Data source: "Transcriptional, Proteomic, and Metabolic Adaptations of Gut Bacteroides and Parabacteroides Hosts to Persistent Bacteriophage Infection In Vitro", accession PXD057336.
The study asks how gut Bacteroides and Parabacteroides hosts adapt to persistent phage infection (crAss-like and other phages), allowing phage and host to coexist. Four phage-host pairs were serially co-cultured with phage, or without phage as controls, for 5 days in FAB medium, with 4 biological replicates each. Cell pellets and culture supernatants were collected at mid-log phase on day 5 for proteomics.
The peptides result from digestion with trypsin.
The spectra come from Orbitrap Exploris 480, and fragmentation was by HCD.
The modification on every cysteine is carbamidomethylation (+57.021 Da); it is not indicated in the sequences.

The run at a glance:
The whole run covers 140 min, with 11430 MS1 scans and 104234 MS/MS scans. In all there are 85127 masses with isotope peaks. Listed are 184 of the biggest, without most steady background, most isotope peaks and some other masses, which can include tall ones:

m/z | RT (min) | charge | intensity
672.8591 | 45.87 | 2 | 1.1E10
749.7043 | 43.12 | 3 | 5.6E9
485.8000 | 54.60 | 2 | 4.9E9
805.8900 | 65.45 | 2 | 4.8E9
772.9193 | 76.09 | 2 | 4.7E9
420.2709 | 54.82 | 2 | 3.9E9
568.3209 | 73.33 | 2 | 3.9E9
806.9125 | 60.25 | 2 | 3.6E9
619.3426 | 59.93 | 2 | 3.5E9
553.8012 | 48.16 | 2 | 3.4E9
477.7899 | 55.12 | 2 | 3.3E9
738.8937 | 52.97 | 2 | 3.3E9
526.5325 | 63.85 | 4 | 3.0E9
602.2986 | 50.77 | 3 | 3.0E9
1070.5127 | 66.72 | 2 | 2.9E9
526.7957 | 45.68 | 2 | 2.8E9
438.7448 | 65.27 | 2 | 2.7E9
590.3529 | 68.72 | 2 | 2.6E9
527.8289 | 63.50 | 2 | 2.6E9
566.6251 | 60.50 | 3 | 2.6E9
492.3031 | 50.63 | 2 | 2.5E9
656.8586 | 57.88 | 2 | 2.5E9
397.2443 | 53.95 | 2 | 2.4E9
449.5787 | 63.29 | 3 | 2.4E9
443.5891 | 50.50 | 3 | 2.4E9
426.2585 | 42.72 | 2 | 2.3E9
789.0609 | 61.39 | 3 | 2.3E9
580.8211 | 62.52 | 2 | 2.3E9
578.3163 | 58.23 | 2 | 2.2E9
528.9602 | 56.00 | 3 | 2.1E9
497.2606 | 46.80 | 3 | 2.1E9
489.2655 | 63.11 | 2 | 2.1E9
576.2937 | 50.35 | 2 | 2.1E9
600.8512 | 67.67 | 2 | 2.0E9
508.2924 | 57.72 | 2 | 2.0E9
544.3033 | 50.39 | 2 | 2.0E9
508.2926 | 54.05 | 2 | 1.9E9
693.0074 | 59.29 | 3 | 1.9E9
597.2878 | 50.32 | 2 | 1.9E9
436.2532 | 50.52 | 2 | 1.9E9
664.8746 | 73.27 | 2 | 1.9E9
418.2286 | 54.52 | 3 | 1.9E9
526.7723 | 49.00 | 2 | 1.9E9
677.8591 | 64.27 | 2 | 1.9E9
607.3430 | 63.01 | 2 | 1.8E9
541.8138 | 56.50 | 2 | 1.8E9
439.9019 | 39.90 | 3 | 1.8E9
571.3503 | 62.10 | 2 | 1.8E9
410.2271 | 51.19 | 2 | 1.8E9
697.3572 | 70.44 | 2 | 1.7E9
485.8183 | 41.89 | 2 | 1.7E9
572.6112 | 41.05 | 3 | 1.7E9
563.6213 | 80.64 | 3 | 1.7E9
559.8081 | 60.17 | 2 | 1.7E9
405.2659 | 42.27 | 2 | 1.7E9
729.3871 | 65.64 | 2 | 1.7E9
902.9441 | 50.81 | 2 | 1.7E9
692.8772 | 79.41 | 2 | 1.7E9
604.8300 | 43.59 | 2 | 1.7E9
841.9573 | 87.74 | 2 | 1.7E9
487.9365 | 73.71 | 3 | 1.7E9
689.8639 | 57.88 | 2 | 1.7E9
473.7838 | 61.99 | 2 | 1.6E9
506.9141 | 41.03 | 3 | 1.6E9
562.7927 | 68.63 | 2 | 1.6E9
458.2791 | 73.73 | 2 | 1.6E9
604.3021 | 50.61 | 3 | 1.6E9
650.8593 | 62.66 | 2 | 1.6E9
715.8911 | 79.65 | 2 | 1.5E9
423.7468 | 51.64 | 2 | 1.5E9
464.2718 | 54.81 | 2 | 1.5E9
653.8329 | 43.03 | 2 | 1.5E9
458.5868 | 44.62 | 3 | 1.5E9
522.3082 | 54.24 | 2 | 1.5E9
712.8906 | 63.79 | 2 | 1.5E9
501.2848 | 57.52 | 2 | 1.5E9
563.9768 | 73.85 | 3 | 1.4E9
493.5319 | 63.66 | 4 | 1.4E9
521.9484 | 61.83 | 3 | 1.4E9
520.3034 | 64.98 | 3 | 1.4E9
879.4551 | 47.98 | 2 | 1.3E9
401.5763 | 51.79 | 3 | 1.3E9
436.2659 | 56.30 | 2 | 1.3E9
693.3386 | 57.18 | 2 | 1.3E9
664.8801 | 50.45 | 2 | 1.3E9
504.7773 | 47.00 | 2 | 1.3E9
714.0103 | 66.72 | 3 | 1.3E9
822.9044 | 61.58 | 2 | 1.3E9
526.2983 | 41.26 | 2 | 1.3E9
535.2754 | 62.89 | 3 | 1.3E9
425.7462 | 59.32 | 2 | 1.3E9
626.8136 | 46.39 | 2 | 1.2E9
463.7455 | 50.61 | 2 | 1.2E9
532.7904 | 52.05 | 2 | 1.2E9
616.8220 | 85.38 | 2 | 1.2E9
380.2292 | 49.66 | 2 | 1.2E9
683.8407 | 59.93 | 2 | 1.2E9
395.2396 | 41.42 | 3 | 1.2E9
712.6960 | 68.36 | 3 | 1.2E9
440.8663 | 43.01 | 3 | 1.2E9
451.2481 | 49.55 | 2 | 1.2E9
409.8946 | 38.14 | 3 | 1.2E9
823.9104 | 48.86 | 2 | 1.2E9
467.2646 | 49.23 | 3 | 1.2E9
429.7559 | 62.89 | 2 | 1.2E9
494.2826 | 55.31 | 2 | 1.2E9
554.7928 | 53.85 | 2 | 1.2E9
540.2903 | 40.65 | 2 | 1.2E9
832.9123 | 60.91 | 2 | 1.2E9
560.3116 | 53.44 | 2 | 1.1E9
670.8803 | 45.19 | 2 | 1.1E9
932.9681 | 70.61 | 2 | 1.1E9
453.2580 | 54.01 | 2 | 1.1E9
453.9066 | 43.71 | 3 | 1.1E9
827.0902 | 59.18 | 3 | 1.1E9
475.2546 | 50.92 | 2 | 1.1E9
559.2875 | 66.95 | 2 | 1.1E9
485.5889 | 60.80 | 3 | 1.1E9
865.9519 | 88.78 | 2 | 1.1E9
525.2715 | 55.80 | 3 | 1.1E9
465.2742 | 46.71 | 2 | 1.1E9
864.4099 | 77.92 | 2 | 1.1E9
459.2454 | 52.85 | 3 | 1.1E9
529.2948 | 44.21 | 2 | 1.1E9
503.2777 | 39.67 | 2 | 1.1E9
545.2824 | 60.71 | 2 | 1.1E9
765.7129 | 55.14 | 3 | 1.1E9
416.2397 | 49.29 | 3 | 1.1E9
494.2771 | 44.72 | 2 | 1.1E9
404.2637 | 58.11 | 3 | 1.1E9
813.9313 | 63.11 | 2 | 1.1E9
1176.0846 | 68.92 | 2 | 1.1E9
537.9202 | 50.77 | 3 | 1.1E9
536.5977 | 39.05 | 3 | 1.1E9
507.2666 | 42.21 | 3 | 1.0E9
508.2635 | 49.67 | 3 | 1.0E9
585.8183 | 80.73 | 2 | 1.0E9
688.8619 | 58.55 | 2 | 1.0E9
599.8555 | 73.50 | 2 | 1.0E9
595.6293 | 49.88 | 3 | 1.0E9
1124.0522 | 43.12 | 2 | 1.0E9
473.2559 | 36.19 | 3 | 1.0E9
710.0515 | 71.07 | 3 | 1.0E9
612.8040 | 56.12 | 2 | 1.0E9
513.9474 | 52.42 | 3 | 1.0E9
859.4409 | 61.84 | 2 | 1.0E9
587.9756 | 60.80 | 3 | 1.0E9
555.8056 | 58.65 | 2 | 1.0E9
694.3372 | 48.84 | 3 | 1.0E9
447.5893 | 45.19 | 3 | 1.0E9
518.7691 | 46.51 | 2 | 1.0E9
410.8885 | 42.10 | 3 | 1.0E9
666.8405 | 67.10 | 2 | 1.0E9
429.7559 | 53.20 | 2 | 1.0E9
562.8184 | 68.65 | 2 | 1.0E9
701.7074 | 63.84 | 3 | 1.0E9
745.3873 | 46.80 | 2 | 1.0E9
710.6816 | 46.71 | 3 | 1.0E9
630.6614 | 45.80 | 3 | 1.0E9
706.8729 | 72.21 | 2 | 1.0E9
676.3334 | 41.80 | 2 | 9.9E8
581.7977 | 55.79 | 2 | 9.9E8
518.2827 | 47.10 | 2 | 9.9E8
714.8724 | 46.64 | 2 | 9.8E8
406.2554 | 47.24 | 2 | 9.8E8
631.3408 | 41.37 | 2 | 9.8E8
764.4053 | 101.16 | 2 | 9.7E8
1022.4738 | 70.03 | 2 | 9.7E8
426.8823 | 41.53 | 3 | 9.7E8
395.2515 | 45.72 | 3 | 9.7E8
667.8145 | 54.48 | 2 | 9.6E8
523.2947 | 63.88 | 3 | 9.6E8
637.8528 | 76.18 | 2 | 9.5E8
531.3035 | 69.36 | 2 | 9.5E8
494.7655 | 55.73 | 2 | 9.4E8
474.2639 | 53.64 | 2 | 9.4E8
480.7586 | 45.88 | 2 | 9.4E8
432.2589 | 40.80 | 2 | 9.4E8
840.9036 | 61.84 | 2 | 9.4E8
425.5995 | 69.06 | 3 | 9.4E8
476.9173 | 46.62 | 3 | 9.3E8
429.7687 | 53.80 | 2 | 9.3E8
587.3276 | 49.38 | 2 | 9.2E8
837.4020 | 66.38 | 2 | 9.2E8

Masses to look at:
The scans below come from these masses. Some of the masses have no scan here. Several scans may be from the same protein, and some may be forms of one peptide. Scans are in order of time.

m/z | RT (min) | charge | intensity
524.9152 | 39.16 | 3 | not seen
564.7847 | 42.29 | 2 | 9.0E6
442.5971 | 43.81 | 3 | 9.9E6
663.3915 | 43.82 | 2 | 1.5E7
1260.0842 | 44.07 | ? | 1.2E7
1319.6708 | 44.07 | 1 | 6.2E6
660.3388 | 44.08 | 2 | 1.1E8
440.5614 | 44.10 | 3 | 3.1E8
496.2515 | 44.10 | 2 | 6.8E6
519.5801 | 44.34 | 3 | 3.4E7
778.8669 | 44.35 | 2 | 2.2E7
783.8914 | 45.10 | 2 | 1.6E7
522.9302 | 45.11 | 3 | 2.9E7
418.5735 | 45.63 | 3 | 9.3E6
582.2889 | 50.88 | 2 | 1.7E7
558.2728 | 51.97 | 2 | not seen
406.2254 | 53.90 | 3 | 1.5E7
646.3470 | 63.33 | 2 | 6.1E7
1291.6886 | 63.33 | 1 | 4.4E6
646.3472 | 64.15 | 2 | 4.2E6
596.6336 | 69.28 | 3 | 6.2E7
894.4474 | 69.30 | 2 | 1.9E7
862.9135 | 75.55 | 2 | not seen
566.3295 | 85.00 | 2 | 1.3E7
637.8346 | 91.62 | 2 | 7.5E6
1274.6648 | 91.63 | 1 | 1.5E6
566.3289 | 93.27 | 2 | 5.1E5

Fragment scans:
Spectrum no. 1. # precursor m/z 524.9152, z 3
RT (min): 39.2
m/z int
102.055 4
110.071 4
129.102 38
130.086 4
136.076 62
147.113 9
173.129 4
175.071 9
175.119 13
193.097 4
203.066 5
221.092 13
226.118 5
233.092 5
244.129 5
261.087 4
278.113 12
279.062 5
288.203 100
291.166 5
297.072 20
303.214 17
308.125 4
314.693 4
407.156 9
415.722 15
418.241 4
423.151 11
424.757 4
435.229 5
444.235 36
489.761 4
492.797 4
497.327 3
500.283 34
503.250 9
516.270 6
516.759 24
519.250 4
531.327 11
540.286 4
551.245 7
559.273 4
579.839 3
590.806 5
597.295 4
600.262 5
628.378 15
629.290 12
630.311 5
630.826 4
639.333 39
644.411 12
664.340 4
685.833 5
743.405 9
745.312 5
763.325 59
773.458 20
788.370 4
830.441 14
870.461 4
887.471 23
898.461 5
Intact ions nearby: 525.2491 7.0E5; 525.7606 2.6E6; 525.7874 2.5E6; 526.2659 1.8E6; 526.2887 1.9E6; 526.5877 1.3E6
First choice: DSLSM(+15.99)TQKYPDGSK
Conf.: very likely, 90%
Annotation:
129.10  y1-H2O
130.09  y1-NH3
136.08  immonium Y
147.11  y1
175.07  a2
203.07  b2
291.17  y3
503.25  y5
597.30  y11-CH4SO++
629.29  y11++
685.83  y12++
Likely interfering peptide: YNEILDKR, charge 2, m/z 525.78; its peaks: y1 175.12, b2 278.11, y2 303.21, b3 407.16, y3 418.24, y4 531.33, y5 644.41

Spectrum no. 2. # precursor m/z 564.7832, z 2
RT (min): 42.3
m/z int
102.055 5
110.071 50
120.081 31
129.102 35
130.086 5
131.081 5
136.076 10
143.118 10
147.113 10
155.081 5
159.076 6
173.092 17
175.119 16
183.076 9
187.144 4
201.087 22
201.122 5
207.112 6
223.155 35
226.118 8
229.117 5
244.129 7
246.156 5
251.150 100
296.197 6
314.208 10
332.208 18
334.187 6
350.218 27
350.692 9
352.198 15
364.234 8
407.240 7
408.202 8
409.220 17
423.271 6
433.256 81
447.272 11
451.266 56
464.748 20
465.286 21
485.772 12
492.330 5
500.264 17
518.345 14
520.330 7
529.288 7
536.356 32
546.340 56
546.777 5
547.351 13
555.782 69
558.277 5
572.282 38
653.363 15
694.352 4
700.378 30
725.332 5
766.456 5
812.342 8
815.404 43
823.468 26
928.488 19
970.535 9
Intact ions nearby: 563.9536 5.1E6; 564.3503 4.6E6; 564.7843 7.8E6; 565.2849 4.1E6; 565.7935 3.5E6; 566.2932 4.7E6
First choice: EALDKYYAR
Conf.: very likely, 90%
Annotation:
102.06  a1
136.08  immonium Y
173.09  a2
175.12  y1
183.08  b2-H2O
201.09  b2
246.16  y2
350.69  y5++
408.20  y6++
409.22  y3
464.75  y7++
500.26  y8++
555.78  parent-H2O++
572.28  y4
700.38  y5
815.40  y6
928.49  y7

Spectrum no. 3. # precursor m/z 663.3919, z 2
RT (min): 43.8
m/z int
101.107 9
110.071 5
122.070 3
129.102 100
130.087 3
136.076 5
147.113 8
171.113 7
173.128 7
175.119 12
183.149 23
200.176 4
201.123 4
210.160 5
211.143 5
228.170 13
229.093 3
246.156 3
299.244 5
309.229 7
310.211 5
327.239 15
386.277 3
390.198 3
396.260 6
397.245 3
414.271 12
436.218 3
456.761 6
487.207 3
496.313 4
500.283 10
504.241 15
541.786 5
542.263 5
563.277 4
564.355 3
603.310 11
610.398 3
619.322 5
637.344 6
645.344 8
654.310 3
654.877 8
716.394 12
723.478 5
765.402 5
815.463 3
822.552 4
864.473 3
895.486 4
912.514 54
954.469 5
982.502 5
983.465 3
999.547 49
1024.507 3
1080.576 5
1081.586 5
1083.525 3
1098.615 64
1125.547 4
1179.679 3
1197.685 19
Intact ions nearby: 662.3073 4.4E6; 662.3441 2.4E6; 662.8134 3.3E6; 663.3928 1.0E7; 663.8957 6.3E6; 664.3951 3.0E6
First choice: KVVSPVLVNNEK
Conf.: near certain, 99%
Annotation:
101.11  a1
129.10  y1-H2O
130.09  y1-NH3
147.11  y1
200.18  a2
210.16  b2-H2O
211.14  b2-NH3
228.17  b2
229.09  int NN
299.24  a3
309.23  b3-H2O
310.21  b3-NH3
327.24  b3
386.28  a4
390.20  y3
396.26  b4-H2O
397.25  b4-NH3
414.27  b4
456.76  y8++
504.24  y4
603.31  y5
610.40  b6
654.88  parent-NH3++
716.39  y6
723.48  b7
815.46  y7
822.55  b8
895.49  y8-NH3
912.51  y8
999.55  y9
1081.59  y10-NH3
1098.62  y10
1179.68  b11
1197.69  y11
Likely interfering peptide: SLTCVQHPLDR, charge 2, m/z 663.33; its peaks: y1 175.12, b2 201.12, y4 500.28, y5 637.34, y6 765.40, y7 864.47, y8 1024.51, y9 1125.55

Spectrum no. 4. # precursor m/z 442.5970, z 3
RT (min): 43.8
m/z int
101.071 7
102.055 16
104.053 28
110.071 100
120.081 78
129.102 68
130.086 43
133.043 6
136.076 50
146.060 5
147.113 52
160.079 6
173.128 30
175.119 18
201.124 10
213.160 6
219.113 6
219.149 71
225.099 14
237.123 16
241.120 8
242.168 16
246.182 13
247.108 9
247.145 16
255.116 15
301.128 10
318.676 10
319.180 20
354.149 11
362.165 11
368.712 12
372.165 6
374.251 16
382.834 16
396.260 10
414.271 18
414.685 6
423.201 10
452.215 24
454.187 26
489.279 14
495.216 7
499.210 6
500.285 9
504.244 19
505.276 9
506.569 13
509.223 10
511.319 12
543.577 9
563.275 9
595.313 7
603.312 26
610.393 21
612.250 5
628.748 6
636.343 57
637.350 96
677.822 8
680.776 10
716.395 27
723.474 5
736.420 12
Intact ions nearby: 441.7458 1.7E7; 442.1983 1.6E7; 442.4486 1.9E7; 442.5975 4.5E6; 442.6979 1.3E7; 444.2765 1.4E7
The same neutral mass as scan 3, in a different charge state and at about the same time. Recurring here: scan 3's b4, b6, b7, y1, y4, y5 and y6.
First choice: KVVSPVLVNNEK
Conf.: near certain, 99%
Annotation:
102.06  immonium E
129.10  y1-H2O
130.09  y1-NH3
147.11  y1
396.26  b4-H2O
414.27  b4
500.29  y9++
504.24  y4
511.32  b5
603.31  y5
610.39  b6
716.40  y6
723.47  b7

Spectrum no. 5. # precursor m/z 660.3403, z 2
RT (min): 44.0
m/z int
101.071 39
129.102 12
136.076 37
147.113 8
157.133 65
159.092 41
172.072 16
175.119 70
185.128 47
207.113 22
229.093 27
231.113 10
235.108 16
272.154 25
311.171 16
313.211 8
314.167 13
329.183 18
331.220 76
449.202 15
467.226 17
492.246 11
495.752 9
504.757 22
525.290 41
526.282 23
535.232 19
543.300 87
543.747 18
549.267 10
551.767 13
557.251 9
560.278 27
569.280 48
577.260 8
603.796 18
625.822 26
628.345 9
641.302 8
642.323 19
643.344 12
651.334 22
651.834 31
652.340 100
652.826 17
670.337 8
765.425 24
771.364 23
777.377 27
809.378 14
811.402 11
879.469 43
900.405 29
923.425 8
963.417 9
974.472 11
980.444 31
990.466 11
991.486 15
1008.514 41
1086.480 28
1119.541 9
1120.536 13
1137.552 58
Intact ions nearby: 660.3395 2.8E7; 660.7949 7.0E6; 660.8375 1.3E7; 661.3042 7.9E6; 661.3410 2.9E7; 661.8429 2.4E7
First choice: LSQYGIDPDRR
Conf.: near certain, 99%
Annotation:
101.07  immonium Q
136.08  immonium Y
175.12  y1
311.17  b3-H2O
313.21  y2-H2O
329.18  b3
331.22  y2
449.20  int YGID
492.25  b4
525.29  y4-H2O
543.30  y4
549.27  b5
551.77  y9-NH3++
560.28  y9++
603.80  y10++
641.30  y5-NH3
651.33  parent-H2O++
651.83  parent-NH3++
777.38  b7
811.40  y7-NH3
974.47  y8-NH3
991.49  y8
1119.54  y9
Likely interfering peptide: YAWEEAEHASK, charge 2, m/z 660.80; its peaks: y1 147.11, b2 235.11, y6 642.32, y7 771.36, y8 900.41, y9 1086.48

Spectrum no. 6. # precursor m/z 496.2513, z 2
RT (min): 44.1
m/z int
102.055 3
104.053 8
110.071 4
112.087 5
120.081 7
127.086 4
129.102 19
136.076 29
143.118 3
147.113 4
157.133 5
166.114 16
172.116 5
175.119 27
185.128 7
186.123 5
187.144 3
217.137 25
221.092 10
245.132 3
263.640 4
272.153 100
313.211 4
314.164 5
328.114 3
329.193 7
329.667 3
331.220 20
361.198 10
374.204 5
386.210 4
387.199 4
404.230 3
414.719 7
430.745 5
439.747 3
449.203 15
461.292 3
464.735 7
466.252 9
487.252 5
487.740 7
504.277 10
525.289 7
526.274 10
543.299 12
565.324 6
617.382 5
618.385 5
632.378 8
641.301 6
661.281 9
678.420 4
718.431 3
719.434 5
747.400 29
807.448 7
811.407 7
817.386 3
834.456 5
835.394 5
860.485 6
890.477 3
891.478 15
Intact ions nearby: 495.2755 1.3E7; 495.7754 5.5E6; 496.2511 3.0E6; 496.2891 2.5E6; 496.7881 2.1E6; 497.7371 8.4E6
Against scan 5, this peptide measures about 328.18 Da lighter. The two peak together, so the shorter may have broken off the longer in the ion source. Shared peaks include that scan's y1, y2 and y4. Shifted by that mass: scan 5's b5 to 221.09 (b2 here), b7 to 449.20 (b4 here).
First choice: YGIDPDRR
Conf.: near certain, 99%
Annotation:
112.09  immonium R-NH3
136.08  immonium Y
175.12  y1
221.09  b2
263.64  y4-NH3++
272.15  y4++
313.21  y2-H2O
328.11  int DPD
329.67  y5++
331.22  y2
386.21  y6++
414.72  y7++
449.20  b4
487.74  parent-NH3++
525.29  y4-H2O
526.27  y4-NH3
543.30  y4
641.30  y5-NH3
661.28  b6
811.41  y7-NH3
817.39  b7

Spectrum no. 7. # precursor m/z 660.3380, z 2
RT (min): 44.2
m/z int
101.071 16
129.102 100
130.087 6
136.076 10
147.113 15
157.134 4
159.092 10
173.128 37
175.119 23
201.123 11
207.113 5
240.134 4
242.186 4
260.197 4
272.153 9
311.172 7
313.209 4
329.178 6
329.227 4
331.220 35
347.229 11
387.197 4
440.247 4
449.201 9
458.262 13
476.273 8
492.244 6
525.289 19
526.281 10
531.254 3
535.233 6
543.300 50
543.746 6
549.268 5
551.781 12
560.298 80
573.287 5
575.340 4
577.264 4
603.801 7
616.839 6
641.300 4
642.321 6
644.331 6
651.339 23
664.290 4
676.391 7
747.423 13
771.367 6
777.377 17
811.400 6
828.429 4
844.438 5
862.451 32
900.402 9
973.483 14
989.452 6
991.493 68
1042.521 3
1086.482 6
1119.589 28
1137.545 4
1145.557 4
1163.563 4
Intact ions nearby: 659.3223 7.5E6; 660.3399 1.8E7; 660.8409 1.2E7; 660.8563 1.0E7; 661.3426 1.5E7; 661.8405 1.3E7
The same precursor as scan 5 and at about the same time. The peaks in common include that scan's b4, b5, b7, y1, y2, y4, y8 and y10++.
First choice: LSQYGIDPDRR
Conf.: near certain, 99%
Annotation:
101.07  immonium Q
136.08  immonium Y
173.13  a2
175.12  y1
201.12  b2
311.17  b3-H2O
313.21  y2-H2O
329.18  b3
331.22  y2
449.20  int YGID
492.24  b4
525.29  y4-H2O
531.25  b5-H2O
543.30  y4
549.27  b5
573.29  b10++
603.80  y10++
641.30  y5-NH3
777.38  b7
811.40  y7-NH3
828.43  y7
973.48  y8-H2O
989.45  b9
991.49  y8
1145.56  b10
Likely interfering peptide: SLKEDATVESLK, charge 2, m/z 660.36; its peaks: y1 147.11, y2 260.20, y3 347.23, b4 458.26, y4 476.27, y5 575.34, y6 676.39, y7 747.42, b8 844.44, y8 862.45, y10 1119.59

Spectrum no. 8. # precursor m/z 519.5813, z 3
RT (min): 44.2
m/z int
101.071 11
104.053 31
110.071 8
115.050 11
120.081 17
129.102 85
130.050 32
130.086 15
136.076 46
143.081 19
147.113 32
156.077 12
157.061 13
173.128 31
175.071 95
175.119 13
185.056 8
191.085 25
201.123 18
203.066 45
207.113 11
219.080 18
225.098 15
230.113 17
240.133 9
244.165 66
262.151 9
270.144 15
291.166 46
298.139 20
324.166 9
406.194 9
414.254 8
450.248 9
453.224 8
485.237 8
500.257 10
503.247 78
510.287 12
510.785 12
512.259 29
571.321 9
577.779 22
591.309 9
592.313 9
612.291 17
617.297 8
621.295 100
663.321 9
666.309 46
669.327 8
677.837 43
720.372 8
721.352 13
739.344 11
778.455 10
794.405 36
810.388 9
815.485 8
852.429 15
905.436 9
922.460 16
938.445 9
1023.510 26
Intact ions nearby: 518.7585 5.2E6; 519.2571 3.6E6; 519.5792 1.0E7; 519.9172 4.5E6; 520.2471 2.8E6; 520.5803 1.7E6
Compared with scan 1, this peptide measures about 16.00 Da lighter. Recurring here: that scan's b2, y1, y3 and y5. Moved by the same mass, divided by the ion's charge: that scan's y11++ to 621.30, y12++ to 677.84.
First choice: DSLSMTQKYPDGSK
Conf.: near certain, 99%
Annotation:
101.07  immonium Q
104.05  immonium M
129.10  y1-H2O
130.09  y1-NH3
136.08  immonium Y
147.11  y1
173.13  int SL-CO
175.07  a2
185.06  b2-H2O
191.09  int SM-CO
201.12  int SL
203.07  b2
219.08  int SM
230.11  int TQ
291.17  y3
298.14  b3-H2O
406.19  y4
453.22  y8-NH3++
485.24  y5-H2O
503.25  y5
512.26  y9++
577.78  y10++
612.29  y11-H2O++
621.30  y11++
666.31  y6
669.33  y12-NH3++
677.84  y12++
721.35  y13++
794.41  y7
905.44  y8-NH3
922.46  y8
1023.51  y9

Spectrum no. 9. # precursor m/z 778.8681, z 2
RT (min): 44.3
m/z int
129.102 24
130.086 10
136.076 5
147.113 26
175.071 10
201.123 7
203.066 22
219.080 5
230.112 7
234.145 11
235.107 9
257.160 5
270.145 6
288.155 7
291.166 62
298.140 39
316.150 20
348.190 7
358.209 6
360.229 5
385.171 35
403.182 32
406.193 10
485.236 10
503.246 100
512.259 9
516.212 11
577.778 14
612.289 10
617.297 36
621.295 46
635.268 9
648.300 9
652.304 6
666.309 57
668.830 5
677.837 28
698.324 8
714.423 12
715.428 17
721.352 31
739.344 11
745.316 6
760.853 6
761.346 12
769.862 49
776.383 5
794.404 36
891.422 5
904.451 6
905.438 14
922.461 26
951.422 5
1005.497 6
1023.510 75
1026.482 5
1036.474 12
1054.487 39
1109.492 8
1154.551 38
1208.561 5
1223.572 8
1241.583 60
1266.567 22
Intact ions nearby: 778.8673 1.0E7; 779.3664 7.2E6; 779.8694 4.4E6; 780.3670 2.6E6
Same neutral mass as scan 8, at another charge and at about the same time. Recurring here: that scan's y7, y8, y9, y9++, y10++, y11++, y12++ and y13++.
First choice: DSLSMTQKYPDGSK
Conf.: near certain, 99%
Annotation:
129.10  y1-H2O
130.09  y1-NH3
136.08  immonium Y
147.11  y1
175.07  a2
201.12  int SL
203.07  b2
219.08  int SM
230.11  int TQ
234.15  y2
257.16  int QK
288.16  a3
291.17  y3
298.14  b3-H2O
316.15  b3
358.21  int TQK
385.17  b4-H2O
403.18  b4
406.19  y4
485.24  y5-H2O
503.25  y5
512.26  y9++
516.21  b5-H2O
577.78  y10++
612.29  y11-H2O++
621.30  y11++
635.27  b6
648.30  y6-H2O
666.31  y6
668.83  y12-H2O++
677.84  y12++
721.35  y13++
745.32  b7-H2O
769.86  parent-H2O++
794.40  y7
891.42  b8
904.45  y8-H2O
905.44  y8-NH3
922.46  y8
1005.50  y9-H2O
1023.51  y9
1036.47  b9-H2O
1054.49  b9
1154.55  y10
1223.57  y11-H2O
1241.58  y11
1266.57  b11

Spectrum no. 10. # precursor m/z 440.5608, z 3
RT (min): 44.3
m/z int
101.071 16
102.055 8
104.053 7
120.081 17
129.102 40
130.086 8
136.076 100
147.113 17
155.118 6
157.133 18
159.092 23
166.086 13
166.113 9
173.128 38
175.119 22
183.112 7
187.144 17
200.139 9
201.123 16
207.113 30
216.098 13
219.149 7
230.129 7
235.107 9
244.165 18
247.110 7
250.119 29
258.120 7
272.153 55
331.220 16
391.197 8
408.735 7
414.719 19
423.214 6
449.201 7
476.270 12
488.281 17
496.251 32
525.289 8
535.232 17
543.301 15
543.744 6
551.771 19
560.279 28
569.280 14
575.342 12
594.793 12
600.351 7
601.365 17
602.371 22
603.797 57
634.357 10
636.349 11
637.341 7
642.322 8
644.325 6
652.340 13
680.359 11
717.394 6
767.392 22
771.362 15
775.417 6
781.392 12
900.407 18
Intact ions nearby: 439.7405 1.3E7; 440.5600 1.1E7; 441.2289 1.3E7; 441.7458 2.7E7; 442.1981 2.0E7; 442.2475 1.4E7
The same neutral mass as scan 7, at another charge and at about the same time. Shared peaks include that scan's b2, y1, y2, y4 and y10++.
First choice: LSQYGIDPDRR
Conf.: near certain, 99%
Annotation:
101.07  immonium Q
136.08  immonium Y
166.11  y2++
173.13  a2
175.12  y1
183.11  b2-H2O
201.12  b2
216.10  int SQ
272.15  y4++
331.22  y2
414.72  y7++
449.20  int YGID
496.25  y8++
525.29  y4-H2O
543.30  y4
551.77  y9-NH3++
560.28  y9++
594.79  y10-H2O++
603.80  y10++

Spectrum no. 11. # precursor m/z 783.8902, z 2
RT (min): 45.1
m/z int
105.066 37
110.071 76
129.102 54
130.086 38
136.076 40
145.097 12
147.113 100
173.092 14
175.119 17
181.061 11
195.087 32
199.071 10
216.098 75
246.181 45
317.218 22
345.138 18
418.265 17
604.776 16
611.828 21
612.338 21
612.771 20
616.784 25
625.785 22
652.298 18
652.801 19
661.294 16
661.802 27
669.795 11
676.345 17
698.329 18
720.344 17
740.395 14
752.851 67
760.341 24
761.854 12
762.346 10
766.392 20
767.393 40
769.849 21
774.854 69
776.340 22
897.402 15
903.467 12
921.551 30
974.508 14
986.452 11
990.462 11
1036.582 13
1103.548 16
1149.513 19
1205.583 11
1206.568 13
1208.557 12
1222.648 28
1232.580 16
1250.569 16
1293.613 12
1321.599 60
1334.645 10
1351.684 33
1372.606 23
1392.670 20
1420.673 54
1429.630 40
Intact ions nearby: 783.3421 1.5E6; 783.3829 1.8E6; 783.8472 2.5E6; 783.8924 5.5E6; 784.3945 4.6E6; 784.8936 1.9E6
First choice: SQEGEDARLYTAVK
Conf.: near certain, 99%
Annotation:
129.10  y1-H2O
130.09  y1-NH3
136.08  immonium Y
145.10  int TA-CO
147.11  y1
173.09  int TA
199.07  b2-NH3
216.10  b2
246.18  y2
317.22  y3
345.14  b3
418.27  y4
611.83  y11++
616.78  b11-H2O++
625.79  b11++
652.30  b12-H2O++
652.80  b12-H2O++ 13C
676.35  y12++
921.55  y8
986.45  b9
1036.58  y9
1149.51  b10
1222.65  y11
1250.57  b11
1293.61  a12
1321.60  b12
1334.65  y12-NH3
1351.68  y12
1392.67  a13
1420.67  b13

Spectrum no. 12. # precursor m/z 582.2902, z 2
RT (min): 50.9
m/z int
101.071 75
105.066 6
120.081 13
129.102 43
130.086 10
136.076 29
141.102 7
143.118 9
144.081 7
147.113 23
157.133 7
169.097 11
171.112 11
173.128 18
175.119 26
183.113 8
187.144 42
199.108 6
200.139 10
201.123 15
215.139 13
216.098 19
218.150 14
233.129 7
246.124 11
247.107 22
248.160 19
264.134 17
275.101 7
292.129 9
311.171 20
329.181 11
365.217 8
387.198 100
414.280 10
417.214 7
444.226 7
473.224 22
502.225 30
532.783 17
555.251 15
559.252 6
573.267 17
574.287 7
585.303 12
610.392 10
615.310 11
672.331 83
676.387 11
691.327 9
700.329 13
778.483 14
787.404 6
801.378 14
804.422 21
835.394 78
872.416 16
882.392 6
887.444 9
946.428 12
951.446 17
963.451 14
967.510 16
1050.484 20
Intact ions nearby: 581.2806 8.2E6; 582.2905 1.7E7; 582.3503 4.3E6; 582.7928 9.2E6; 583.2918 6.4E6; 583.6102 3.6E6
Relative to scan 10, the neutral mass is about 156.09 Da lighter. Recurring here: scan 10's b2 and y1. Moved by the same mass: that scan's y4 to 387.20 (y3 here).
First choice: LSQYGIDPDR
Conf.: near certain, 99%
Annotation:
101.07  immonium Q
136.08  immonium Y
143.12  int GI-CO
171.11  int GI
173.13  a2
175.12  y1
183.11  b2-H2O
201.12  b2
216.10  int SQ
311.17  b3-H2O
329.18  b3
387.20  y3
473.22  y8-H2O++
502.23  y4
615.31  y5
672.33  y6
835.39  y7
946.43  y8-NH3
963.45  y8
1050.48  y9
Likely interfering peptide: QYATDGYFAK, charge 2, m/z 582.27; its peaks: y1 147.11, y2 218.15, b2 292.13, y3 365.22, y5 585.30, y6 700.33, y7 801.38, y8 872.42

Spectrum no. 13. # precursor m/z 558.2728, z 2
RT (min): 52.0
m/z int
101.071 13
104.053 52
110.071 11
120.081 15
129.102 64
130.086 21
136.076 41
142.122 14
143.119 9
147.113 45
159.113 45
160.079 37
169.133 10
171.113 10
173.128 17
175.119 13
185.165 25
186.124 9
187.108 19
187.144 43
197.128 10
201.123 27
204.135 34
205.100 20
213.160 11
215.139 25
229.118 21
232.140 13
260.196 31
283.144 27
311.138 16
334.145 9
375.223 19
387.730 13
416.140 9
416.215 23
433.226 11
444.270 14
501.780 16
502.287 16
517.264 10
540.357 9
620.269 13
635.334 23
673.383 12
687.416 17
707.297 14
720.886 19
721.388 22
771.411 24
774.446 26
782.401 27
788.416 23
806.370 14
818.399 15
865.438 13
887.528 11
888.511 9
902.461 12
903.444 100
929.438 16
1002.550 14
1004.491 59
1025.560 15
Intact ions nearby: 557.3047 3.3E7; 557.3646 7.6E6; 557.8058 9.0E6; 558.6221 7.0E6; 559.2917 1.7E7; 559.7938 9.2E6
First choice: SVM(+15.99)FGSLSGSK
Conf.: very likely, 90%
Annotation:
104.05  immonium M
120.08  immonium F
129.10  y1-H2O
130.09  y1-NH3
147.11  y1
159.11  a2
187.11  b2
334.15  b3
635.33  y7
782.40  y8
818.40  b9-CH4SO
865.44  y9-CH4SO
929.44  y9

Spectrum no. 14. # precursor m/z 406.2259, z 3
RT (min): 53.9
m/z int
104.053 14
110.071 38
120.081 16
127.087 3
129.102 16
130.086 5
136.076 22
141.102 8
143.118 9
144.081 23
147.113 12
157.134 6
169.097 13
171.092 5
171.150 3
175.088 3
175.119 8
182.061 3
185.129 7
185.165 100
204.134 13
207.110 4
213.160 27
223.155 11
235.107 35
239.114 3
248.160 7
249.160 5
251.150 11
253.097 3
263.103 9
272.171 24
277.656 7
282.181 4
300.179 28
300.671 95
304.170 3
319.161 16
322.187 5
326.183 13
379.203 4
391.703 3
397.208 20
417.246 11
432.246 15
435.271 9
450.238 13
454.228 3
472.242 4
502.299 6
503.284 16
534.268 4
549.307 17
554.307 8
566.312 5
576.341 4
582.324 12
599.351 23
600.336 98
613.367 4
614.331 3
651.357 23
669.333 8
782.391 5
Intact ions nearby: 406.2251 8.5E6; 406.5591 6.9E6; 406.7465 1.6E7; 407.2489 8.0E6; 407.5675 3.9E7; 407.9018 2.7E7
First choice: HLAIMPHLER
Conf.: near certain, 99%
Annotation:
104.05  immonium M
110.07  immonium H
175.12  y1
223.16  a2
251.15  b2
277.66  y4++
322.19  b3
326.18  y5++
391.70  y6++
417.25  y3
435.27  b4
554.31  y4
566.31  b5
651.36  y5
782.39  y6

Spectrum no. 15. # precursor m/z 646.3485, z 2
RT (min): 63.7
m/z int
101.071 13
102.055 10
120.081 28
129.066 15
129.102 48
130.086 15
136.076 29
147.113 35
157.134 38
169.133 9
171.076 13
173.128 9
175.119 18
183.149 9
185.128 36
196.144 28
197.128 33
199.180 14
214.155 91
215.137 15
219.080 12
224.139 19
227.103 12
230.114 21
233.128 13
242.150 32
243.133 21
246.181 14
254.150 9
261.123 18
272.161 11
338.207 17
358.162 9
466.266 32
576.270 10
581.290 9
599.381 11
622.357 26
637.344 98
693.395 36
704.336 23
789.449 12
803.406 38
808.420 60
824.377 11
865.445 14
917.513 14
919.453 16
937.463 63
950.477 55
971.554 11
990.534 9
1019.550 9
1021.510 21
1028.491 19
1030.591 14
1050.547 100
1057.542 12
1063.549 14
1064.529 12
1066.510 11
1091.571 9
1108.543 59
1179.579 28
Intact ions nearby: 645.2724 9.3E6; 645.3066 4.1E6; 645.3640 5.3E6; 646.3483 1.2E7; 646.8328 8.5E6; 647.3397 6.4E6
First choice: QILEDAGVGYVK
Conf.: near certain, 99%
Annotation:
101.07  a1
102.06  immonium E
129.07  int AG
129.10  y1-H2O
130.09  y1-NH3
136.08  immonium Y
147.11  y1
214.16  a2
215.14  int LE-CO
224.14  b2-H2O
242.15  b2
243.13  int LE
246.18  y2
338.21  b3-NH3
358.16  int LED
466.27  y4
581.29  b5-H2O
622.36  y6
637.34  parent-H2O++
693.40  y7
808.42  y8
865.45  b9-H2O
919.45  y9-H2O
937.46  y9
1050.55  y10

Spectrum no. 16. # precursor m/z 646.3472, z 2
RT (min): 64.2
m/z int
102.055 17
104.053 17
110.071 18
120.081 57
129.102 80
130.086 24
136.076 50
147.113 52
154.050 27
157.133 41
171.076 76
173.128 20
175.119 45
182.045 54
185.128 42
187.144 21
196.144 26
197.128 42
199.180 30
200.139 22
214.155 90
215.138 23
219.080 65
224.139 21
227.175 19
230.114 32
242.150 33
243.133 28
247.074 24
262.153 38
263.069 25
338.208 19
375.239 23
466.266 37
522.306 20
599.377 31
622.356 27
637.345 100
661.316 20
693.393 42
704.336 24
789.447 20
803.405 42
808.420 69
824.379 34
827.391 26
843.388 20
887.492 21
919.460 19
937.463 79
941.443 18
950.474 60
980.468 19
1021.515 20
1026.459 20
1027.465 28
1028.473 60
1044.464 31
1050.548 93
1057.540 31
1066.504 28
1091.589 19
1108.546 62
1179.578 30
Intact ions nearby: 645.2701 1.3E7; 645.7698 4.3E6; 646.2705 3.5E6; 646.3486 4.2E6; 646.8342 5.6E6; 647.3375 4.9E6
Same precursor as scan 15 and at about the same time. Recurring here: that scan's b2, y1, y4, y6, y7, y8, y9 and y10.
First choice: QILEDAGVGYVK
Conf.: near certain, 99%
Annotation:
102.06  immonium E
129.10  y1-H2O
130.09  y1-NH3
136.08  immonium Y
147.11  y1
214.16  a2
224.14  b2-H2O
242.15  b2
338.21  b3-NH3
466.27  y4
622.36  y6
637.35  parent-H2O++
693.39  y7
808.42  y8
919.46  y9-H2O
937.46  y9
1050.55  y10

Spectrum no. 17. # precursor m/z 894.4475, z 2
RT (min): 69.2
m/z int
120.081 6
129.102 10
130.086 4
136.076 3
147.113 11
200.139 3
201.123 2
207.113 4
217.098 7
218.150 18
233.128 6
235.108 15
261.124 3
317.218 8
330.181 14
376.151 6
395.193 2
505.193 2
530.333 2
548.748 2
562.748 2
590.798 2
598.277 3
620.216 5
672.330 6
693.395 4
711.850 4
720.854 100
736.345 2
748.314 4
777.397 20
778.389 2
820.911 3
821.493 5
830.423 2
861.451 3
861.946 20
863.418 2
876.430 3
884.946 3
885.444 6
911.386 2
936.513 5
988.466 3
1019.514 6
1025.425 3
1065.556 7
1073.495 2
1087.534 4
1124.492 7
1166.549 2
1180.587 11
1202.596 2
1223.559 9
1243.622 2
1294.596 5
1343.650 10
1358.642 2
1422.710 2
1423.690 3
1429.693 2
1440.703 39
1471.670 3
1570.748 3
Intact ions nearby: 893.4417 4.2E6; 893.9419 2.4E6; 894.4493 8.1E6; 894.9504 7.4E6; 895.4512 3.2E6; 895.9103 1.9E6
First choice: FSLPYDEDKYNVVAK
Conf.: near certain, 99%
Annotation:
120.08  immonium F
129.10  y1-H2O
130.09  y1-NH3
136.08  immonium Y
147.11  y1
200.14  y2-H2O
201.12  y2-NH3
207.11  a2
217.10  b2-H2O
218.15  y2
233.13  int PY-CO
235.11  b2
261.12  int PY
317.22  y3
330.18  b3-H2O
376.15  int PYD
505.19  int PYDE
530.33  y5
590.80  y10++
620.22  int PYDED
672.33  y11++
693.40  y6
711.85  y12-H2O++
720.85  y12++
736.35  b12++
748.31  int PYDEDK
777.40  y13++
820.91  y14++
821.49  y7
885.44  parent-H2O++
936.51  y8
1065.56  y9
1180.59  y10
1343.65  y11
1423.69  y12-NH3
1440.70  y12
1471.67  b12
1570.75  b13

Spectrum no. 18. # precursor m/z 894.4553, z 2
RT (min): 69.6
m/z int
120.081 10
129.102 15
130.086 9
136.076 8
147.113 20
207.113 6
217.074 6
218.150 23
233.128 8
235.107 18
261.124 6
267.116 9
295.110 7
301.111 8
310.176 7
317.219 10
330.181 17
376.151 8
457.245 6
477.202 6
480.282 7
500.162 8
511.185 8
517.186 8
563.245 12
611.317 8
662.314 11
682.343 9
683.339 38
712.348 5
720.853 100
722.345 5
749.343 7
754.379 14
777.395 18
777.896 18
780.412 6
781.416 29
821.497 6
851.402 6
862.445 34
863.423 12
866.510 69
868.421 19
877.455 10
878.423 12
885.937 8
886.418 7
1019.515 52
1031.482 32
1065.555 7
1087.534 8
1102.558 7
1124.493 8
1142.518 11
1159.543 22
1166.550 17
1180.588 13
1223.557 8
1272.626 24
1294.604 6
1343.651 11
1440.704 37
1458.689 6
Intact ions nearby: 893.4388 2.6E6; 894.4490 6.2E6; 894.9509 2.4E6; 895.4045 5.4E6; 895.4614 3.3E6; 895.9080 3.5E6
The same precursor as scan 17 and at about the same time. Recurring here: that scan's y3, y7, y9, y10, y11, y12, y12++ and y13++.
First choice: FSLPYDEDKYNVVAK
Conf.: very likely, 90%
Annotation:
120.08  immonium F
129.10  y1-H2O
130.09  y1-NH3
136.08  immonium Y
147.11  y1
207.11  a2
218.15  y2
235.11  b2
317.22  y3
330.18  b3-H2O
376.15  int PYD
712.35  y12-NH3++
720.85  y12++
777.40  y13++
777.90  y13++ 13C
821.50  y7
885.94  parent-NH3++
1065.56  y9
1180.59  y10
1343.65  y11
1440.70  y12

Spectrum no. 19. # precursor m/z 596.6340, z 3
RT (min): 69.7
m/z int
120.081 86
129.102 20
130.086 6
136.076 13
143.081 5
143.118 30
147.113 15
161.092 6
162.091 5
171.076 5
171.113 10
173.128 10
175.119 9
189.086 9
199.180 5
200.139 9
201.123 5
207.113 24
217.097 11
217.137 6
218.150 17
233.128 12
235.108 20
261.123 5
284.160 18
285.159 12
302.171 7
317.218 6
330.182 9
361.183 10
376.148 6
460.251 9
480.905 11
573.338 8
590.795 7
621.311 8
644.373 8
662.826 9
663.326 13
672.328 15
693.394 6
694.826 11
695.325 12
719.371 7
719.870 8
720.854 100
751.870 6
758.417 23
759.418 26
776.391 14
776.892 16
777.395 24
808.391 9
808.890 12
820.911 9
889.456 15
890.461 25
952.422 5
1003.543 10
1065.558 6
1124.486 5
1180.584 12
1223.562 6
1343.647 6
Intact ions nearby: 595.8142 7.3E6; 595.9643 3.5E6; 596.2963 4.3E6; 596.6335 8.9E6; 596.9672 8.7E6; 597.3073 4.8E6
The same neutral mass as scan 17, at another charge and at about the same time. The peaks in common include scan 17's y9, y10, y10++, y11, y11++, y12++, y13++ and y14++.
First choice: FSLPYDEDKYNVVAK
Conf.: near certain, 99%
Annotation:
120.08  immonium F
129.10  y1-H2O
130.09  y1-NH3
136.08  immonium Y
143.12  int VA-CO
147.11  y1
171.11  int VA
200.14  y2-H2O
201.12  y2-NH3
207.11  a2
217.10  b2-H2O
218.15  y2
233.13  int PY-CO
235.11  b2
261.12  int PY
317.22  y3
330.18  b3-H2O
376.15  int PYD
460.25  y8-NH3++
480.91  y12+++
590.80  y10++
663.33  y11-H2O++
672.33  y11++
693.39  y6
720.85  y12++
777.40  y13++
820.91  y14++
1065.56  y9
1180.58  y10
1343.65  y11
Likely interfering peptide: STLMNALVGER, charge 2, m/z 595.81; its peaks: y1 175.12, b2 189.09, b3 302.17, y3 361.18, y5 573.34, y6 644.37, y7 758.42, y8 889.46

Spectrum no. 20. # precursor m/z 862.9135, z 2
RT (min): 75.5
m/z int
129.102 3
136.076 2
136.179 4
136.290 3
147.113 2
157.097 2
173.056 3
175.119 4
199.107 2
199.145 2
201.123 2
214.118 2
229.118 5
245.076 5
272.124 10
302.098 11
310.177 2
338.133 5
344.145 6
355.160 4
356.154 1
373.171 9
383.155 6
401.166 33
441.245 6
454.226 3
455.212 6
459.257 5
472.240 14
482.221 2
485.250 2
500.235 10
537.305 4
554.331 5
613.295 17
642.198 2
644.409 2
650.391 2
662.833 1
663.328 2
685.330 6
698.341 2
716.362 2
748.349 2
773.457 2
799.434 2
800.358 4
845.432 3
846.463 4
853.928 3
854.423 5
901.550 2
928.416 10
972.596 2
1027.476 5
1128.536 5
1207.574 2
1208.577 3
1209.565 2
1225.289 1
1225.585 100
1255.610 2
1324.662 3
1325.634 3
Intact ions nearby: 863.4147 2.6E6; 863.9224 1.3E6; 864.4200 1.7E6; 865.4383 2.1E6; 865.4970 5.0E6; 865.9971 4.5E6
First choice: VGDEVPTVQDAEYFR
Conf.: near certain, 99%
Annotation:
129.10  a2
136.08  immonium Y
157.10  b2
173.06  int GD
175.12  y1
199.11  int PT
201.12  int TV
229.12  int EV
245.08  int DE
272.12  b3
302.10  int GDE
344.15  int DEV
373.17  a4
383.16  b4-H2O
401.17  b4
472.24  a5
482.22  b5-H2O
485.25  y3
500.24  b5
613.30  y10++
662.83  y11++
685.33  y5
698.34  b7
800.36  y6
928.42  y7
1027.48  y8
1128.54  y9
1207.57  y10-H2O
1208.58  y10-H2O 13C
1225.59  y10
1324.66  y11

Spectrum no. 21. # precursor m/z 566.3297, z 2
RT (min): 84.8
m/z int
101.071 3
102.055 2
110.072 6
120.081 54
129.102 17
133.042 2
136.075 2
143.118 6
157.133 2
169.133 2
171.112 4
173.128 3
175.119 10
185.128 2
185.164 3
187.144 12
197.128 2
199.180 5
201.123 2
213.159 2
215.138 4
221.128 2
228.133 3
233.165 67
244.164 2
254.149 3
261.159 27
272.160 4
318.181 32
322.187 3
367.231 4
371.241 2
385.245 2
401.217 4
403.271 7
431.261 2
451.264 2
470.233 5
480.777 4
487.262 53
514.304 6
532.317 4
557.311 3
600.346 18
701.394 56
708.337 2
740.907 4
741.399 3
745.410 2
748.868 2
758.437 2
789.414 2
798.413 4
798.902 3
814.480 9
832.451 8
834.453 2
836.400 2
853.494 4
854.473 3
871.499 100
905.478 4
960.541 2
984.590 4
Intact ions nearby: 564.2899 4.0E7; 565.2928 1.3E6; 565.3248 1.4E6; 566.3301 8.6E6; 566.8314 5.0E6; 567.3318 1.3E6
First choice: FLGLTIPTNR
Conf.: near certain, 99%
Annotation:
120.08  immonium F
143.12  int LG-CO
171.11  int LG
175.12  y1
187.14  int LT-CO
197.13  int LT-H2O
215.14  int LT
233.17  a2
254.15  int GLT-H2O
261.16  b2
272.16  int GLT
318.18  b3
385.25  int LGLT
403.27  a4
431.26  b4
470.23  y4-NH3
487.26  y4
514.30  b5-H2O
532.32  b5
600.35  y5
701.39  y6
814.48  y7
853.49  y8-H2O
854.47  y8-NH3
871.50  y8
984.59  y9

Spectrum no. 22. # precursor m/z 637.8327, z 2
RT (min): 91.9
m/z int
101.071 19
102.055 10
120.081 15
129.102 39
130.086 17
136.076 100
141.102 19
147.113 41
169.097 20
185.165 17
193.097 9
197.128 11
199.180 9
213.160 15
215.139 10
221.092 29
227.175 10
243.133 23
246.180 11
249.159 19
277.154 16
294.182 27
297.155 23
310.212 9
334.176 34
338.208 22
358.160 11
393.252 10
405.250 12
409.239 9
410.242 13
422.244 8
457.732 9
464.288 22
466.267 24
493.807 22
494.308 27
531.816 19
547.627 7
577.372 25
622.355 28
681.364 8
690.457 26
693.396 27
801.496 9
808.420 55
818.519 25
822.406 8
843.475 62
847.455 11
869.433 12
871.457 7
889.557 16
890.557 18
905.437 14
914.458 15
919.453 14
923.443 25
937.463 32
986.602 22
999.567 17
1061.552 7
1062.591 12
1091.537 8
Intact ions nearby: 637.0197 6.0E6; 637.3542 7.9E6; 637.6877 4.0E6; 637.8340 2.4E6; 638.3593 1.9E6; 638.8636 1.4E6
Compared with scan 16, this peptide measures about 17.03 Da lighter. The peaks in common include that scan's y1, y4, y6, y7, y8 and y9.
First choice: (-17.03)-QILEDAGVGYVK
Conf.: near certain, 99%
Annotation:
101.07  immonium Q
102.06  immonium E
129.10  y1-H2O
130.09  y1-NH3
136.08  immonium Y
147.11  y1
197.13  a2
246.18  y2
310.21  a3
338.21  b3
358.16  int LED
466.27  y4
622.36  y6
693.40  y7
808.42  y8
919.45  y9-H2O
937.46  y9
Likely interfering peptide: YGLGSKDTTPAQIIAVFK, charge 3, m/z 637.02; its peaks: b2 221.09, y2 294.18, b3 334.18, y3 393.25, y4 464.29, y5 577.37, y6 690.46, y7 818.52, b9 923.44, y9 986.60, b11 1091.54

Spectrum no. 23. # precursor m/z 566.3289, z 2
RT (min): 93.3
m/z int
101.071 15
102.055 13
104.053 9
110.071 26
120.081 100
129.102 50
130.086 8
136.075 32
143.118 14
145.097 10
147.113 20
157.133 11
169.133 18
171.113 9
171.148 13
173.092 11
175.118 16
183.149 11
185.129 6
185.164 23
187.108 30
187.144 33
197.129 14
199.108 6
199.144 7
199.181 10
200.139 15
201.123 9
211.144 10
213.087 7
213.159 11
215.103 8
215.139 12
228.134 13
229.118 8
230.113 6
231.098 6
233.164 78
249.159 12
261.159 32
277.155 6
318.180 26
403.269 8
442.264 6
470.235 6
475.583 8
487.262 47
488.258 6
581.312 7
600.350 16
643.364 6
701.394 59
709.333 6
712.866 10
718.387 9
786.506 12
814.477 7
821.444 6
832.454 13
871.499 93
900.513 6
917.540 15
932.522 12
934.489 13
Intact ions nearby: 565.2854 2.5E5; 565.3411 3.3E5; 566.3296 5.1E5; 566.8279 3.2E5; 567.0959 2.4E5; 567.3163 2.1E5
The same precursor as scan 21, but 8 min later. Shared peaks include that scan's b2, b3, y1, y4, y5, y6, y7 and y8.
First choice: FLGLTIPTNR
Conf.: near certain, 99%
Annotation:
120.08  immonium F
143.12  int LG-CO
171.11  int LG
175.12  y1
183.15  int IP-CO
187.14  int LT-CO
197.13  int LT-H2O
199.11  int PT
211.14  int IP
215.14  int LT
233.16  a2
261.16  b2
318.18  b3
470.24  y4-NH3
487.26  y4
600.35  y5
701.39  y6
814.48  y7
871.50  y8

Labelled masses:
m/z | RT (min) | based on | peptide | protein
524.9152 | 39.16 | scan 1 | DSLSM(+15.99)TQKYPDGSK | purL
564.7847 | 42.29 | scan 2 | EALDKYYAR | purL
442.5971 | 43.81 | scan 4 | KVVSPVLVNNEK | purL
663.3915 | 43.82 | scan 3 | KVVSPVLVNNEK | purL
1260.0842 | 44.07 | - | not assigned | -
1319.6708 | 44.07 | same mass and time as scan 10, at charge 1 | LSQYGIDPDRR | purL
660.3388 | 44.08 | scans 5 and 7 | LSQYGIDPDRR | purL
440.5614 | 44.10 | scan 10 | LSQYGIDPDRR | purL
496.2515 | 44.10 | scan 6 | YGIDPDRR | purL
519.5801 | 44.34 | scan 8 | DSLSMTQKYPDGSK | purL
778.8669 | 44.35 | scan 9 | DSLSMTQKYPDGSK | purL
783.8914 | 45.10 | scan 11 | SQEGEDARLYTAVK | purL
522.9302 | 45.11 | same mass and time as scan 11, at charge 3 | SQEGEDARLYTAVK | purL
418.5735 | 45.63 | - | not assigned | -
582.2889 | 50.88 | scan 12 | LSQYGIDPDR | purL
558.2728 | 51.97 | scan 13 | SVM(+15.99)FGSLSGSK | purL
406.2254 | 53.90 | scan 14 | HLAIMPHLER | purL
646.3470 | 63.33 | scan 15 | QILEDAGVGYVK | purL
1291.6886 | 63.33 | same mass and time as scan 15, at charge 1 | QILEDAGVGYVK | purL
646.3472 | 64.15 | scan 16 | QILEDAGVGYVK | purL
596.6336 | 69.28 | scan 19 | FSLPYDEDKYNVVAK | purL
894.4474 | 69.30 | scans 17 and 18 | FSLPYDEDKYNVVAK | purL
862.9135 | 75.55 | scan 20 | VGDEVPTVQDAEYFR | purL
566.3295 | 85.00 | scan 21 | FLGLTIPTNR | purL
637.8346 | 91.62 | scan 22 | (-17.03)-QILEDAGVGYVK | purL
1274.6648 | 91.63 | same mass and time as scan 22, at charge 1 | (-17.03)-QILEDAGVGYVK | purL
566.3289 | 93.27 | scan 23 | FLGLTIPTNR | purL

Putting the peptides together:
- Scans 1, 2, 3, 4, 5, 6, 7, 8, 9, 10, 11, 12, 13, 14, 15, 16, 17, 18, 19, 20, 21, 22 and 23: 13 peptides of Phosphoribosylformylglycinamidine synthase (purL, A0AAQ0RRG0, Bacteroides intestinalis). These scans cover residues 692-705, 723-736, 756-767, 794-808, 887-898, 969-979, 1062-1070, 1113-1133, 1145-1159 and 1186-1195 of its 1234 residues.